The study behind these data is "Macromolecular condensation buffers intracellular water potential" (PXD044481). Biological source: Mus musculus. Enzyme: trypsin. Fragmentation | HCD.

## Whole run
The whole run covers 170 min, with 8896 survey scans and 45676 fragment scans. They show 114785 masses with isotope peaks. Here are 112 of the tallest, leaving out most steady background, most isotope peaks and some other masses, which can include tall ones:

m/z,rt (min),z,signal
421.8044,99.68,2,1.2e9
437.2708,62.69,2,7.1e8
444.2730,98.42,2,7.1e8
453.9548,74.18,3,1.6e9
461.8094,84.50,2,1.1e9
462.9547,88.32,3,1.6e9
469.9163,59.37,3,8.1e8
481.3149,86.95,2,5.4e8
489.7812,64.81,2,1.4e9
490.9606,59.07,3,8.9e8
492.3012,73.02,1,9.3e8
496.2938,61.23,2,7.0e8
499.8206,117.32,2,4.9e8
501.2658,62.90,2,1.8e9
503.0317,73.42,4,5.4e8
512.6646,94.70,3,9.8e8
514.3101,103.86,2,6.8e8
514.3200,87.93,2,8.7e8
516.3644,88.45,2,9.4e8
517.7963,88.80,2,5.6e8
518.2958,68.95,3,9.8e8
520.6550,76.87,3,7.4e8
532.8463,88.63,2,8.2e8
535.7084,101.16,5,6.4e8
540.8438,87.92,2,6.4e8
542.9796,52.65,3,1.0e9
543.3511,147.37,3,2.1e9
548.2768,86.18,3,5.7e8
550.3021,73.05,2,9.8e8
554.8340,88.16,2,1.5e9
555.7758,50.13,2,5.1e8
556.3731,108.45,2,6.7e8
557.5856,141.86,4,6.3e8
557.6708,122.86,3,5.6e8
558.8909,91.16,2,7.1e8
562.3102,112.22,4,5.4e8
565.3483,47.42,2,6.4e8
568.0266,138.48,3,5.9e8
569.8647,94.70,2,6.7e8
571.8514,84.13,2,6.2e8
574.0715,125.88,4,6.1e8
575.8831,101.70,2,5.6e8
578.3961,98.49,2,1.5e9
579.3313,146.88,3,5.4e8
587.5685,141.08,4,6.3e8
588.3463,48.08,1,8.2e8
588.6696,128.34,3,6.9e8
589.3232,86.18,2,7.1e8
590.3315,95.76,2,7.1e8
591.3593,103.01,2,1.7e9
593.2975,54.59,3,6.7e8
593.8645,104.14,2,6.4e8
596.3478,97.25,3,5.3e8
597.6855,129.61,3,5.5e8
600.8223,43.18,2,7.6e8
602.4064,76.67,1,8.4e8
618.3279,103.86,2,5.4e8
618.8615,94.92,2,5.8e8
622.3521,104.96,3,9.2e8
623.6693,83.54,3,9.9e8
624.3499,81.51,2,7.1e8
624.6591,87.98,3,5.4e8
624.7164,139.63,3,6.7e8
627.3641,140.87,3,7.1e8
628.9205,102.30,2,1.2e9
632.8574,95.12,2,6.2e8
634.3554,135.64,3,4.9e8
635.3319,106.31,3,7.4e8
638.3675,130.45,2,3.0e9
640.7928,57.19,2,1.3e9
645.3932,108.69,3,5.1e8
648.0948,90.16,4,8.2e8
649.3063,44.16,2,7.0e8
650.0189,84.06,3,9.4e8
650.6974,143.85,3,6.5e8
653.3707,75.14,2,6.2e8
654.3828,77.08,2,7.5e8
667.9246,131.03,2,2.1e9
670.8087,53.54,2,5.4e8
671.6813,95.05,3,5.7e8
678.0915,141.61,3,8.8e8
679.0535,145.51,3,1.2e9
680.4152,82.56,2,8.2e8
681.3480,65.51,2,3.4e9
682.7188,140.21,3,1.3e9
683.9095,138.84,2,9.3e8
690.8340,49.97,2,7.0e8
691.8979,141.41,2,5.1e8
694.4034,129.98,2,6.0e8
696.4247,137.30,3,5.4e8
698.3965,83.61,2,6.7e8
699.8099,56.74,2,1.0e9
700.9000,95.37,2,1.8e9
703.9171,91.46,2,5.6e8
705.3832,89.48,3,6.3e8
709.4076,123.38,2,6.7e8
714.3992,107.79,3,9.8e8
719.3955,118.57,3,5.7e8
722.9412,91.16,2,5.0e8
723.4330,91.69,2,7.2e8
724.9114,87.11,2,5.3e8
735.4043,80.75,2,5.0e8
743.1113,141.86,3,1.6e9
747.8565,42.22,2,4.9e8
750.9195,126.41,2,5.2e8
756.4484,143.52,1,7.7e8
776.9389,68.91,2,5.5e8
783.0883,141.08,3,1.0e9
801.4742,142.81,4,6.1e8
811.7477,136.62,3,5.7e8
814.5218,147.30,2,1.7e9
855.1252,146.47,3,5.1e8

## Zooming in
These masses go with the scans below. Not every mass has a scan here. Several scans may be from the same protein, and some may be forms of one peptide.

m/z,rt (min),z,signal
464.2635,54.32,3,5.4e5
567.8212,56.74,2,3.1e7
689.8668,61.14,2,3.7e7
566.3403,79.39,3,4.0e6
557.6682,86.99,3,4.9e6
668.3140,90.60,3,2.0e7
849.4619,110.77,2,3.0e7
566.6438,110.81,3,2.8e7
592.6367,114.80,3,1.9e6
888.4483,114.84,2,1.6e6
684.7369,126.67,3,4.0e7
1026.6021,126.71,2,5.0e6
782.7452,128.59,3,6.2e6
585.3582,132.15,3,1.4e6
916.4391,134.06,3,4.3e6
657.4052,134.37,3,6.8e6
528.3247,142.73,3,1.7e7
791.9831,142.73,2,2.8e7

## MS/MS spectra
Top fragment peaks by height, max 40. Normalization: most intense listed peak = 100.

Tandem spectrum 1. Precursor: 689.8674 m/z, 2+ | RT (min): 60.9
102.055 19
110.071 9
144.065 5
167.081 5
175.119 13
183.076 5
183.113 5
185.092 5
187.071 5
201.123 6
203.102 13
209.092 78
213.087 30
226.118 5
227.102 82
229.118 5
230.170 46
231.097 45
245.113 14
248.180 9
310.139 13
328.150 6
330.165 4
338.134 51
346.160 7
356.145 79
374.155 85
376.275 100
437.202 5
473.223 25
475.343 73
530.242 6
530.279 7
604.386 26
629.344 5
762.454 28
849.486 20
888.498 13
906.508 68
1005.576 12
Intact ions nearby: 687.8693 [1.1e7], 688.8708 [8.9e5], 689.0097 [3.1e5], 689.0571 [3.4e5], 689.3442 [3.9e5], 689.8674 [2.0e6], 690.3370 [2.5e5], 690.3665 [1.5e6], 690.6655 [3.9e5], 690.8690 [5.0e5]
Ranking:
#1 [Acetyl]-TTEVGSASEVK[TMT6plex] 0.99
From: Band 4.1-like protein 2 (Epb41l2, O70318)
Labelled peaks: 102.06 -> Imm-E, 144.07 -> b1, 201.12 -> internal EV-CO, 203.10 -> internal TE-CO, 213.09 -> internal TE-H2O, 227.10 -> b2-H2O, 229.12 -> internal EV, 230.17 -> tag ion, 231.10 -> internal TE, 245.11 -> b2, 330.17 -> internal TEV, 346.16 -> a3, 356.15 -> b3-H2O, 374.16 -> b3, 376.28 -> y1, 473.22 -> b4, 475.34 -> y2, 530.24 -> b5, 604.39 -> y3, 762.45 -> y5, 849.49 -> y6, 888.50 -> y7-H2O, 906.51 -> y7, 1005.58 -> y8

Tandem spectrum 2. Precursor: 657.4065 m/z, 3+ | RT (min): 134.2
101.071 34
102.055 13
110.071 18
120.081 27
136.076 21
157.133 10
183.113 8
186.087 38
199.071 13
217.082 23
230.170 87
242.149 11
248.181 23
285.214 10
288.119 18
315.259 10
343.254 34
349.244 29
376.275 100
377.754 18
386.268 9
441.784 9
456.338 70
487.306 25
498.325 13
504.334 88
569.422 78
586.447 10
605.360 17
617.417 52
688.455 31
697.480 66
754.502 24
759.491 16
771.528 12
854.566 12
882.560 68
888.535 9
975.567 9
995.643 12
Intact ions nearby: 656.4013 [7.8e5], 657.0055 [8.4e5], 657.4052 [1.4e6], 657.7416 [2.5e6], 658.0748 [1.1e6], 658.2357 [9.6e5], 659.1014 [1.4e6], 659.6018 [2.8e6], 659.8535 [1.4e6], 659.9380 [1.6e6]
Ranking:
#1 [TMT6plex]-LILQGQLSEAALQK[TMT6plex] 0.99
From: Ganglioside-induced differentiation-associated protein 2 (Gdap2, Q9DBL2)
Labelled peaks: 101.07 -> Imm-Q, 102.06 -> Imm-E, 186.09 -> internal QG, 199.07 -> internal SE-H2O, 217.08 -> internal SE, 230.17 -> tag ion, 242.15 -> internal LQ, 288.12 -> internal SEA, 315.26 -> a1, 343.25 -> b1, 376.28 -> y1, 456.34 -> b2, 487.31 -> y2-NH3, 504.33 -> y2, 569.42 -> b3, 617.42 -> y3, 688.46 -> y4, 697.48 -> b4, 754.50 -> b5, 759.49 -> y5, 854.57 -> a6, 882.56 -> b6, 888.54 -> y6, 975.57 -> y7, 995.64 -> b7

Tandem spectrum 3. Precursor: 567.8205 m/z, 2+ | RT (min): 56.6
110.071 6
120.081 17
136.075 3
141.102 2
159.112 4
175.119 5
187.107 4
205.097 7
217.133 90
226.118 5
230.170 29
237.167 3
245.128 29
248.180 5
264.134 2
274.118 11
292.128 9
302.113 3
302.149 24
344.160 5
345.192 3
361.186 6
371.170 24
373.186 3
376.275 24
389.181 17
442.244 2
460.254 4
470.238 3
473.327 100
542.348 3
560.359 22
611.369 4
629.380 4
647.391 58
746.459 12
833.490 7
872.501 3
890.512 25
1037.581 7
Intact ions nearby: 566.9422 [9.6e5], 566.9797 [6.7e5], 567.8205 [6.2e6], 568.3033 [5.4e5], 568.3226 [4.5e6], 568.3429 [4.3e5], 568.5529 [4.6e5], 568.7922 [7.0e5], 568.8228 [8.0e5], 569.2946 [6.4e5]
Ranking:
#1 [Acetyl]-GQLFSSPK[TMT6plex] 0.75
From: Interferon-inducible GTPase 1 (Iigp1, Q9QZ85), if the peptide is right
Labelled peaks: 120.08 -> Imm-F, 230.17 -> tag ion, 376.28 -> y1, 470.24 -> b4-H2O, 473.33 -> y2, 542.35 -> y3-H2O, 560.36 -> y3, 629.38 -> y4-H2O, 647.39 -> y4, 890.51 -> y6-NH3

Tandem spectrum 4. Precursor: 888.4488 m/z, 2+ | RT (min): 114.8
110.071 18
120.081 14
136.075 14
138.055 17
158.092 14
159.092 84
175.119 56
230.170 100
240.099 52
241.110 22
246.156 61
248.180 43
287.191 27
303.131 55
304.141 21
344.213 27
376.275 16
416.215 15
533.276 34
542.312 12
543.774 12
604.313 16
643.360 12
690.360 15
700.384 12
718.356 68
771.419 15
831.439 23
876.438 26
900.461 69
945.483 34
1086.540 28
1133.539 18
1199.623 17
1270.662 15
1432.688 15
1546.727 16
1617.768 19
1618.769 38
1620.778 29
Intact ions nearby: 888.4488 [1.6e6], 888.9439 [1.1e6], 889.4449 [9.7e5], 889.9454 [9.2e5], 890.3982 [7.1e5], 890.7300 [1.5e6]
Ranking:
#1 [TMT6plex]-GGPTTGAEWLAMEAR 0.99
From: Speckle targeted PIP5K1A-regulated poly(A) polymerase (Tut1, Q8R3F9)
Labelled peaks: 158.09 -> y1-NH3, 159.09 -> Imm-W, 175.12 -> y1, 230.17 -> tag ion, 246.16 -> y2, 287.19 -> b1, 344.21 -> b2, 542.31 -> b4, 643.36 -> b5, 690.36 -> y6, 700.38 -> b6, 771.42 -> b7, 876.44 -> y7, 900.46 -> b8, 1086.54 -> b9, 1133.54 -> y10, 1199.62 -> b10, 1270.66 -> b11, 1432.69 -> y13

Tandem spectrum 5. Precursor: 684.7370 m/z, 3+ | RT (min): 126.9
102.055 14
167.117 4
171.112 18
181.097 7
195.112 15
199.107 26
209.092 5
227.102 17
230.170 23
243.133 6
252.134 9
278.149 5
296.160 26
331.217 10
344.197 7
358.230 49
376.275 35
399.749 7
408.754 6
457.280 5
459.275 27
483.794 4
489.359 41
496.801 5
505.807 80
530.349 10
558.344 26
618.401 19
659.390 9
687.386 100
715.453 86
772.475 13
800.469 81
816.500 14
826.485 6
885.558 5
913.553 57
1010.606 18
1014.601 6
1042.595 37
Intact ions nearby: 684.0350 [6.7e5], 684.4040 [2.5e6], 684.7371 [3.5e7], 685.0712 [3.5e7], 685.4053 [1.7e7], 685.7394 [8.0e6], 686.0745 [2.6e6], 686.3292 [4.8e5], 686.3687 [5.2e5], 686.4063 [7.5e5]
Ranking:
#1 [TMT6plex]-TQVELLEPPTPELK[TMT6plex] 0.99
From: Glycogen [starch] synthase, muscle (Gys1, Q9Z1E4)
Labelled peaks: 102.06 -> Imm-E, 167.12 -> internal PP-CO, 171.11 -> internal PT-CO, 181.10 -> internal PT-H2O, 195.11 -> internal PP, 199.11 -> internal PT, 209.09 -> internal EP-H2O, 227.10 -> internal EP, 230.17 -> tag ion, 243.13 -> internal EL, 278.15 -> internal PPT-H2O, 296.16 -> internal PPT, 331.22 -> b1, 358.23 -> y4++, 376.28 -> y1, 399.75 -> y5-H2O++, 408.75 -> y5++, 457.28 -> y6++, 459.28 -> b2, 489.36 -> y2, 496.80 -> y7-H2O++, 505.81 -> y7++, 530.35 -> a3, 558.34 -> b3, 618.40 -> y3, 659.39 -> a4, 687.39 -> b4, 715.45 -> y4, 772.48 -> a5, 800.47 -> b5, 816.50 -> y5, 885.56 -> a6, 913.55 -> b6, 1010.61 -> y7, 1014.60 -> a7, 1042.60 -> b7

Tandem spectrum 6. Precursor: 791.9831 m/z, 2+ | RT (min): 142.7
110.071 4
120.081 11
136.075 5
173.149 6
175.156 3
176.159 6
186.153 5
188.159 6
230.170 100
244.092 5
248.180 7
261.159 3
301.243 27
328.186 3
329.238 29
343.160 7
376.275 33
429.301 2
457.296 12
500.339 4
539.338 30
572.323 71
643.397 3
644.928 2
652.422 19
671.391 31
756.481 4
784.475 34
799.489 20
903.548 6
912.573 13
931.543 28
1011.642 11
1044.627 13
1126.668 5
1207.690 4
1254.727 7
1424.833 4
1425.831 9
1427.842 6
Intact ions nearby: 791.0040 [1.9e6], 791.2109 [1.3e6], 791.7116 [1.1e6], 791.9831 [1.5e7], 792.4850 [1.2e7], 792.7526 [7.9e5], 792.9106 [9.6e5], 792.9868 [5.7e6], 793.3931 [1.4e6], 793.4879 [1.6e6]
Ranking:
#1 [TMT6plex]-VQDVLFLYK[TMT6plex] 0.99
From: Protein FAM234A (Fam234a, Q8C0Z1)
Labelled peaks: 120.08 -> Imm-F, 136.08 -> Imm-Y, 230.17 -> tag ion, 244.09 -> internal QD, 261.16 -> internal LF, 301.24 -> a1, 328.19 -> internal DVL, 329.24 -> b1, 343.16 -> internal QDV, 376.28 -> y1, 429.30 -> a2, 457.30 -> b2, 539.34 -> y2, 572.32 -> b3, 643.40 -> a4, 652.42 -> y3, 671.39 -> b4, 756.48 -> a5, 784.48 -> b5, 799.49 -> y4, 903.55 -> a6, 912.57 -> y5, 931.54 -> b6, 1011.64 -> y6, 1044.63 -> b7, 1126.67 -> y7, 1207.69 -> b8, 1254.73 -> y8

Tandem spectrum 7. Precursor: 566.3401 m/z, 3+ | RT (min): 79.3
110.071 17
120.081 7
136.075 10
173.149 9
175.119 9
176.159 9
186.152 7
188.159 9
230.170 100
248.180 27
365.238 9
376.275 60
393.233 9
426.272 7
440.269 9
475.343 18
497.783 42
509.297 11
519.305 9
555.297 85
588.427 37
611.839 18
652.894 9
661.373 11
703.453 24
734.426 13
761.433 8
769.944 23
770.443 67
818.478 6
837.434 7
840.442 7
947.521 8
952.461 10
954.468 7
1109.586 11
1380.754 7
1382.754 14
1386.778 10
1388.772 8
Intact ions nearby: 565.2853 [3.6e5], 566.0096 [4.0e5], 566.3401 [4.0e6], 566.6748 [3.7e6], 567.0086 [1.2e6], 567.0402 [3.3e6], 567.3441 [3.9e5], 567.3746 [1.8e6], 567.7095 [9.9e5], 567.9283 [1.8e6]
Ranking:
#1 [TMT6plex]-YK[TMT6plex]EDDLVK[TMT6plex] 0.99
From: Mechanosensitive cation channel TMEM63B (Tmem63b, Q3TWI9)
Labelled peaks: 136.08 -> Imm-Y, 230.17 -> tag ion, 365.24 -> a1, 376.28 -> y1, 393.23 -> b1, 440.27 -> b3++, 475.34 -> y2, 497.78 -> b4++, 555.30 -> b5++, 588.43 -> y3, 611.84 -> b6++, 652.89 -> y7++, 661.37 -> b7++, 703.45 -> y4, 818.48 -> y5, 947.52 -> y6, 1109.59 -> b5

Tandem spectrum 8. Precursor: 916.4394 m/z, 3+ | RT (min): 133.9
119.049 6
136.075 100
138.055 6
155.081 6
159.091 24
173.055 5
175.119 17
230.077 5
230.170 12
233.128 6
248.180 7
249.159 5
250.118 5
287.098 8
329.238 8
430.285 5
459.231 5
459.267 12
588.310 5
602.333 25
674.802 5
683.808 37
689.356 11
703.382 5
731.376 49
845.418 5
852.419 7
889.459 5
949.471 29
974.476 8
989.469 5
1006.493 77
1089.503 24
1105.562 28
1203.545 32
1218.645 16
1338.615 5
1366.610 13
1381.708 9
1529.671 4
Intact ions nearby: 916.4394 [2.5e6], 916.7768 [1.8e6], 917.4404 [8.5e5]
Ranking:
#1 [TMT6plex]-VTGDEWGDNYYLVGPYTEQGVR 0.99
From: Glycogen [starch] synthase, muscle (Gys1, Q9Z1E4)
Labelled peaks: 136.08 -> Imm-Y, 155.08 -> internal GP, 159.09 -> Imm-W, 173.06 -> internal GD, 175.12 -> y1, 230.08 -> internal DN, 230.17 -> tag ion, 287.10 -> internal GDN, 329.24 -> b1, 430.29 -> b2, 459.27 -> y4, 588.31 -> y5, 602.33 -> b4, 689.36 -> y6, 703.38 -> a5, 731.38 -> b5, 852.42 -> y7, 949.47 -> y8, 974.48 -> b7, 989.47 -> y9-NH3, 1006.49 -> y9, 1089.50 -> b8, 1105.56 -> y10, 1203.55 -> b9, 1218.65 -> y11, 1338.62 -> a10, 1366.61 -> b10, 1381.71 -> y12, 1529.67 -> b11

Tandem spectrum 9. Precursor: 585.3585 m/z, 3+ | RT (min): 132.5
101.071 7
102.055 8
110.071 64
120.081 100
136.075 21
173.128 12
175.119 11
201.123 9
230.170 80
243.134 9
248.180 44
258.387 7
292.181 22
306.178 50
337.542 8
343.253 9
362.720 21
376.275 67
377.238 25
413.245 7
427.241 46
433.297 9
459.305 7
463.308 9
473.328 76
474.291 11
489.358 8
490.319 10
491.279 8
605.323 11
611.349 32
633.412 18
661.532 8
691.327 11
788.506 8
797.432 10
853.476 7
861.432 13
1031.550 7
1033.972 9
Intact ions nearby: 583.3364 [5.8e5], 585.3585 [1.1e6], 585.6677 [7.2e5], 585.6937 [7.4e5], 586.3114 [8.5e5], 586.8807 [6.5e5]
Ranking:
#1 [TMT6plex]-FPHLEITTLPK[TMT6plex] 0.99
From: BCL-6 corepressor-like protein 1 (Bcorl1, A2AQH4)
Labelled peaks: 102.06 -> Imm-E, 110.07 -> Imm-H, 120.08 -> Imm-F, 230.17 -> tag ion, 243.13 -> internal LE, 306.18 -> b3++, 362.72 -> b4++, 376.28 -> y1, 377.24 -> b1, 427.24 -> b5++, 473.33 -> y2, 474.29 -> b2, 611.35 -> b3, 788.51 -> y5, 853.48 -> b5

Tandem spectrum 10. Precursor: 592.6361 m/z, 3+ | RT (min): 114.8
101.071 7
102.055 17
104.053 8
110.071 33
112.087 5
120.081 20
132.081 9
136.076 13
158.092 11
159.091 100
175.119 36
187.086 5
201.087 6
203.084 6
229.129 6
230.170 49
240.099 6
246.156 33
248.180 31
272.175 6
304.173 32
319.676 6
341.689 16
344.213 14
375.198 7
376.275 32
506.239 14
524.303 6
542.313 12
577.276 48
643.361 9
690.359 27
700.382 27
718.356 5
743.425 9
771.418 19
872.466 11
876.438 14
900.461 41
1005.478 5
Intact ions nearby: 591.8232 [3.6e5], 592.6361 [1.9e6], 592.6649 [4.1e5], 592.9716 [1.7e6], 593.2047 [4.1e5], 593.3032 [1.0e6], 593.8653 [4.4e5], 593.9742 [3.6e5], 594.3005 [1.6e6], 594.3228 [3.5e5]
The same neutral mass as scan 4, at another charge and at about the same time. Shared peaks include scan 4's b5, b6, b7, b8, y1, y2, y6 and y7.
Ranking:
#1 [TMT6plex]-GGPTTGAEWLAMEAR 0.99
From: Speckle targeted PIP5K1A-regulated poly(A) polymerase (Tut1, Q8R3F9)
Labelled peaks: 102.06 -> Imm-E, 104.05 -> Imm-M, 112.09 -> Imm-R-NH3, 158.09 -> y1-NH3, 159.09 -> Imm-W, 175.12 -> y1, 201.09 -> internal AE, 203.08 -> internal AM, 229.13 -> y2-NH3, 230.17 -> tag ion, 246.16 -> y2, 344.21 -> b2, 375.20 -> y3, 506.24 -> y4, 524.30 -> b4-H2O, 542.31 -> b4, 577.28 -> y5, 643.36 -> b5, 690.36 -> y6, 700.38 -> b6, 743.43 -> a7, 771.42 -> b7, 872.47 -> a8, 876.44 -> y7, 900.46 -> b8, 1005.48 -> y8

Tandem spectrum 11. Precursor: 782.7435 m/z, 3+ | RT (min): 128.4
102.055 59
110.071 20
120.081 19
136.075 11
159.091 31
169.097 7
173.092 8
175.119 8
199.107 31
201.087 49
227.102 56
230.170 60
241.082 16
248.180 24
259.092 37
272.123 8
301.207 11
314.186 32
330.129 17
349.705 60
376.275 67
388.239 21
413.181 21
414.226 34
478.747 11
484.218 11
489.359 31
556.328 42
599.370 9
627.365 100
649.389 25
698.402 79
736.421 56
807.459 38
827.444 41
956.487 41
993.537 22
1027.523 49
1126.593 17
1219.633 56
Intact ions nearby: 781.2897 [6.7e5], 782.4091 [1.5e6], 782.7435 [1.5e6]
Ranking:
#1 [TMT6plex]-ASPAAAEEAVPEWASC[Carbamidomethyl]LK[TMT6plex] picked at isotope +1 0.99
From: Synaptopodin (Synpo, Q8CC35)
Labelled peaks: 102.06 -> Imm-E, 159.09 -> Imm-W, 169.10 -> internal PA, 173.09 -> internal AE-CO, 199.11 -> internal PE-CO, 201.09 -> internal AE, 227.10 -> internal PE, 230.17 -> tag ion, 241.08 -> internal EE-H2O, 259.09 -> internal EE, 272.12 -> internal AAE, 301.21 -> b1, 330.13 -> internal AEE, 376.28 -> y1, 388.24 -> b2, 413.18 -> internal PEW, 484.22 -> internal PEWA, 489.36 -> y2, 556.33 -> b4, 599.37 -> a5, 627.37 -> b5, 649.39 -> y3, 698.40 -> b6, 736.42 -> y4, 807.46 -> y5, 827.44 -> b7, 956.49 -> b8, 993.54 -> y6, 1027.52 -> b9, 1126.59 -> b10, 1219.63 -> y8

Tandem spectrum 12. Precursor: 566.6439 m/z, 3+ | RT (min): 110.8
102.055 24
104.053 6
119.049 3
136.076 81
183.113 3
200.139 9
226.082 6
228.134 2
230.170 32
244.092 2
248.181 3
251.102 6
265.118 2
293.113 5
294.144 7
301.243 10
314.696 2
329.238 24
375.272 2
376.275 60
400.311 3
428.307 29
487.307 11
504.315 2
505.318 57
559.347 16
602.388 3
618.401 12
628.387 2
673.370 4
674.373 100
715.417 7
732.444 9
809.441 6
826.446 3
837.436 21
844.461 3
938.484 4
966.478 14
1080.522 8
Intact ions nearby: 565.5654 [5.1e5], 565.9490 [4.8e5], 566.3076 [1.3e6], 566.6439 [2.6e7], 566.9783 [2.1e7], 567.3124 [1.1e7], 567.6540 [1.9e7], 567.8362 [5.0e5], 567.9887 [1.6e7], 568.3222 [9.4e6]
Ranking:
#1 [TMT6plex]-VVMDYENLEK[TMT6plex] 0.99
From: Purine nucleoside phosphorylase (Pnp, P23492)
Labelled peaks: 102.06 -> Imm-E, 104.05 -> Imm-M, 136.08 -> Imm-Y, 200.14 -> internal NL-CO, 226.08 -> internal EN-H2O, 228.13 -> internal NL, 230.17 -> tag ion, 244.09 -> internal EN, 265.12 -> internal YE-CO, 293.11 -> internal YE, 301.24 -> a1, 329.24 -> b1, 376.28 -> y1, 400.31 -> a2, 428.31 -> b2, 487.31 -> y2-H2O, 505.32 -> y2, 559.35 -> b3, 618.40 -> y3, 674.37 -> b4, 715.42 -> y4-NH3, 732.44 -> y4, 809.44 -> a5, 837.44 -> b5, 844.46 -> y5-NH3, 938.48 -> a6, 966.48 -> b6, 1080.52 -> b7

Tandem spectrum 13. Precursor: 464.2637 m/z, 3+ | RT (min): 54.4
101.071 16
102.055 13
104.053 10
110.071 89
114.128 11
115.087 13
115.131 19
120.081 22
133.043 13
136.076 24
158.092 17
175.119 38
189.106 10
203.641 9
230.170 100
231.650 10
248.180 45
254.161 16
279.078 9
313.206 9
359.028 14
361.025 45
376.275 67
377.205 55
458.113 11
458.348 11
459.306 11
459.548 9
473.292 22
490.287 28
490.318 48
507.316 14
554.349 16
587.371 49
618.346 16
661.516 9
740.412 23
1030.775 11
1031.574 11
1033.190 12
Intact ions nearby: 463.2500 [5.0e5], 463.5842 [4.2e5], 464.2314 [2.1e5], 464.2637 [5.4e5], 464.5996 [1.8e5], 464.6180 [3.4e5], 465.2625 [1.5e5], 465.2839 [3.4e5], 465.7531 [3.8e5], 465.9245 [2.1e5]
Ranking:
#1 [TMT6plex]-M[Oxidation]LQADPNK[TMT6plex] 0.99
From: RNA-splicing ligase RtcB homolog (Rtcb, Q99LF4)
Labelled peaks: 101.07 -> Imm-Q, 104.05 -> Imm-M, 230.17 -> tag ion, 376.28 -> y1, 377.21 -> b1, 473.29 -> y2-NH3, 490.29 -> b2, 490.32 -> y2, 554.35 -> b3-CH4SO, 587.37 -> y3, 618.35 -> b3, 740.41 -> b5-CH4SO

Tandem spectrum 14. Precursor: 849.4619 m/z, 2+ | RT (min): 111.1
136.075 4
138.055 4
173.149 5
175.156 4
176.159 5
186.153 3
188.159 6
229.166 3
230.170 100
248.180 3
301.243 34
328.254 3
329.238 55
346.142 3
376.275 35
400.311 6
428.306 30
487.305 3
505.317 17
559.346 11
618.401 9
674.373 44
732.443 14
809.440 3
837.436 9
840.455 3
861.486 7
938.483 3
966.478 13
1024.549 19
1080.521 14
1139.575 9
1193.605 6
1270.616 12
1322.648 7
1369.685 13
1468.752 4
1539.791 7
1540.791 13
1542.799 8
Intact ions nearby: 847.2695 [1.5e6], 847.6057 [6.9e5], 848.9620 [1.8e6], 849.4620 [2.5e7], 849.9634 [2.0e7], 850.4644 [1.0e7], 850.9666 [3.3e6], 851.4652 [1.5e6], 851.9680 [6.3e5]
The same neutral mass as scan 12, at another charge and at about the same time. The peaks in common include scan 12's b4, b5, b6, b7, y1, y2, y3 and y4.
Ranking:
#1 [TMT6plex]-VVMDYENLEK[TMT6plex] 0.99
From: Purine nucleoside phosphorylase (Pnp, P23492)
Labelled peaks: 136.08 -> Imm-Y, 230.17 -> tag ion, 301.24 -> a1, 329.24 -> b1, 346.14 -> internal VMD, 376.28 -> y1, 400.31 -> a2, 428.31 -> b2, 487.31 -> y2-H2O, 505.32 -> y2, 559.35 -> b3, 618.40 -> y3, 674.37 -> b4, 732.44 -> y4, 809.44 -> a5, 837.44 -> b5, 840.46 -> p-H2O++, 861.49 -> y5, 938.48 -> a6, 966.48 -> b6, 1024.55 -> y6, 1080.52 -> b7, 1139.58 -> y7, 1193.61 -> b8, 1270.62 -> y8, 1322.65 -> b9, 1369.69 -> y9

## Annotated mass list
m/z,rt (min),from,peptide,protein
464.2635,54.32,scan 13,[TMT6plex]-M[Oxidation]LQADPNK[TMT6plex],Rtcb
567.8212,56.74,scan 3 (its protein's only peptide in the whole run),[Acetyl]-GQLFSSPK[TMT6plex] (uncertain),"Iigp1, if the peptide is right (rests on one peptide)"
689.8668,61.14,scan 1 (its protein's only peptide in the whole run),[Acetyl]-TTEVGSASEVK[TMT6plex],Epb41l2 (rests on one peptide)
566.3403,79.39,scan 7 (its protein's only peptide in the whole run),[TMT6plex]-YK[TMT6plex]EDDLVK[TMT6plex],Tmem63b (rests on one peptide)
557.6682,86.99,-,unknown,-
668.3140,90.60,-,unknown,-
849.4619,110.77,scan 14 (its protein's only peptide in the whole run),[TMT6plex]-VVMDYENLEK[TMT6plex],Pnp (rests on one peptide)
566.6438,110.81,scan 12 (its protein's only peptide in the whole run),[TMT6plex]-VVMDYENLEK[TMT6plex],Pnp (rests on one peptide)
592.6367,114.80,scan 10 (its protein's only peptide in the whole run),[TMT6plex]-GGPTTGAEWLAMEAR,Tut1 (rests on one peptide)
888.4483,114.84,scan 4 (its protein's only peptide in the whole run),[TMT6plex]-GGPTTGAEWLAMEAR,Tut1 (rests on one peptide)
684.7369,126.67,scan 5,[TMT6plex]-TQVELLEPPTPELK[TMT6plex],Gys1
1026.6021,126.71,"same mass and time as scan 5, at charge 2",[TMT6plex]-TQVELLEPPTPELK[TMT6plex],Gys1
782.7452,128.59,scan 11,[TMT6plex]-ASPAAAEEAVPEWASC[Carbamidomethyl]LK[TMT6plex] picked at isotope +1,Synpo
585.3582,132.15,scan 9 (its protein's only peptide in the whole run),[TMT6plex]-FPHLEITTLPK[TMT6plex],Bcorl1 (rests on one peptide)
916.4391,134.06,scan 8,[TMT6plex]-VTGDEWGDNYYLVGPYTEQGVR,Gys1
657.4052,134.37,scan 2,[TMT6plex]-LILQGQLSEAALQK[TMT6plex],Gdap2
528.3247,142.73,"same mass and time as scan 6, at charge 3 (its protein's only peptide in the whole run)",[TMT6plex]-VQDVLFLYK[TMT6plex],Fam234a (rests on one peptide)
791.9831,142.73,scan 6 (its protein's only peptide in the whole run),[TMT6plex]-VQDVLFLYK[TMT6plex],Fam234a (rests on one peptide)

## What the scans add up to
- Scans 5 and 8: 2 peptides of Glycogen [starch] synthase, muscle (Gys1, Q9Z1E4). These scans cover residues 53-88 of its 738 residues.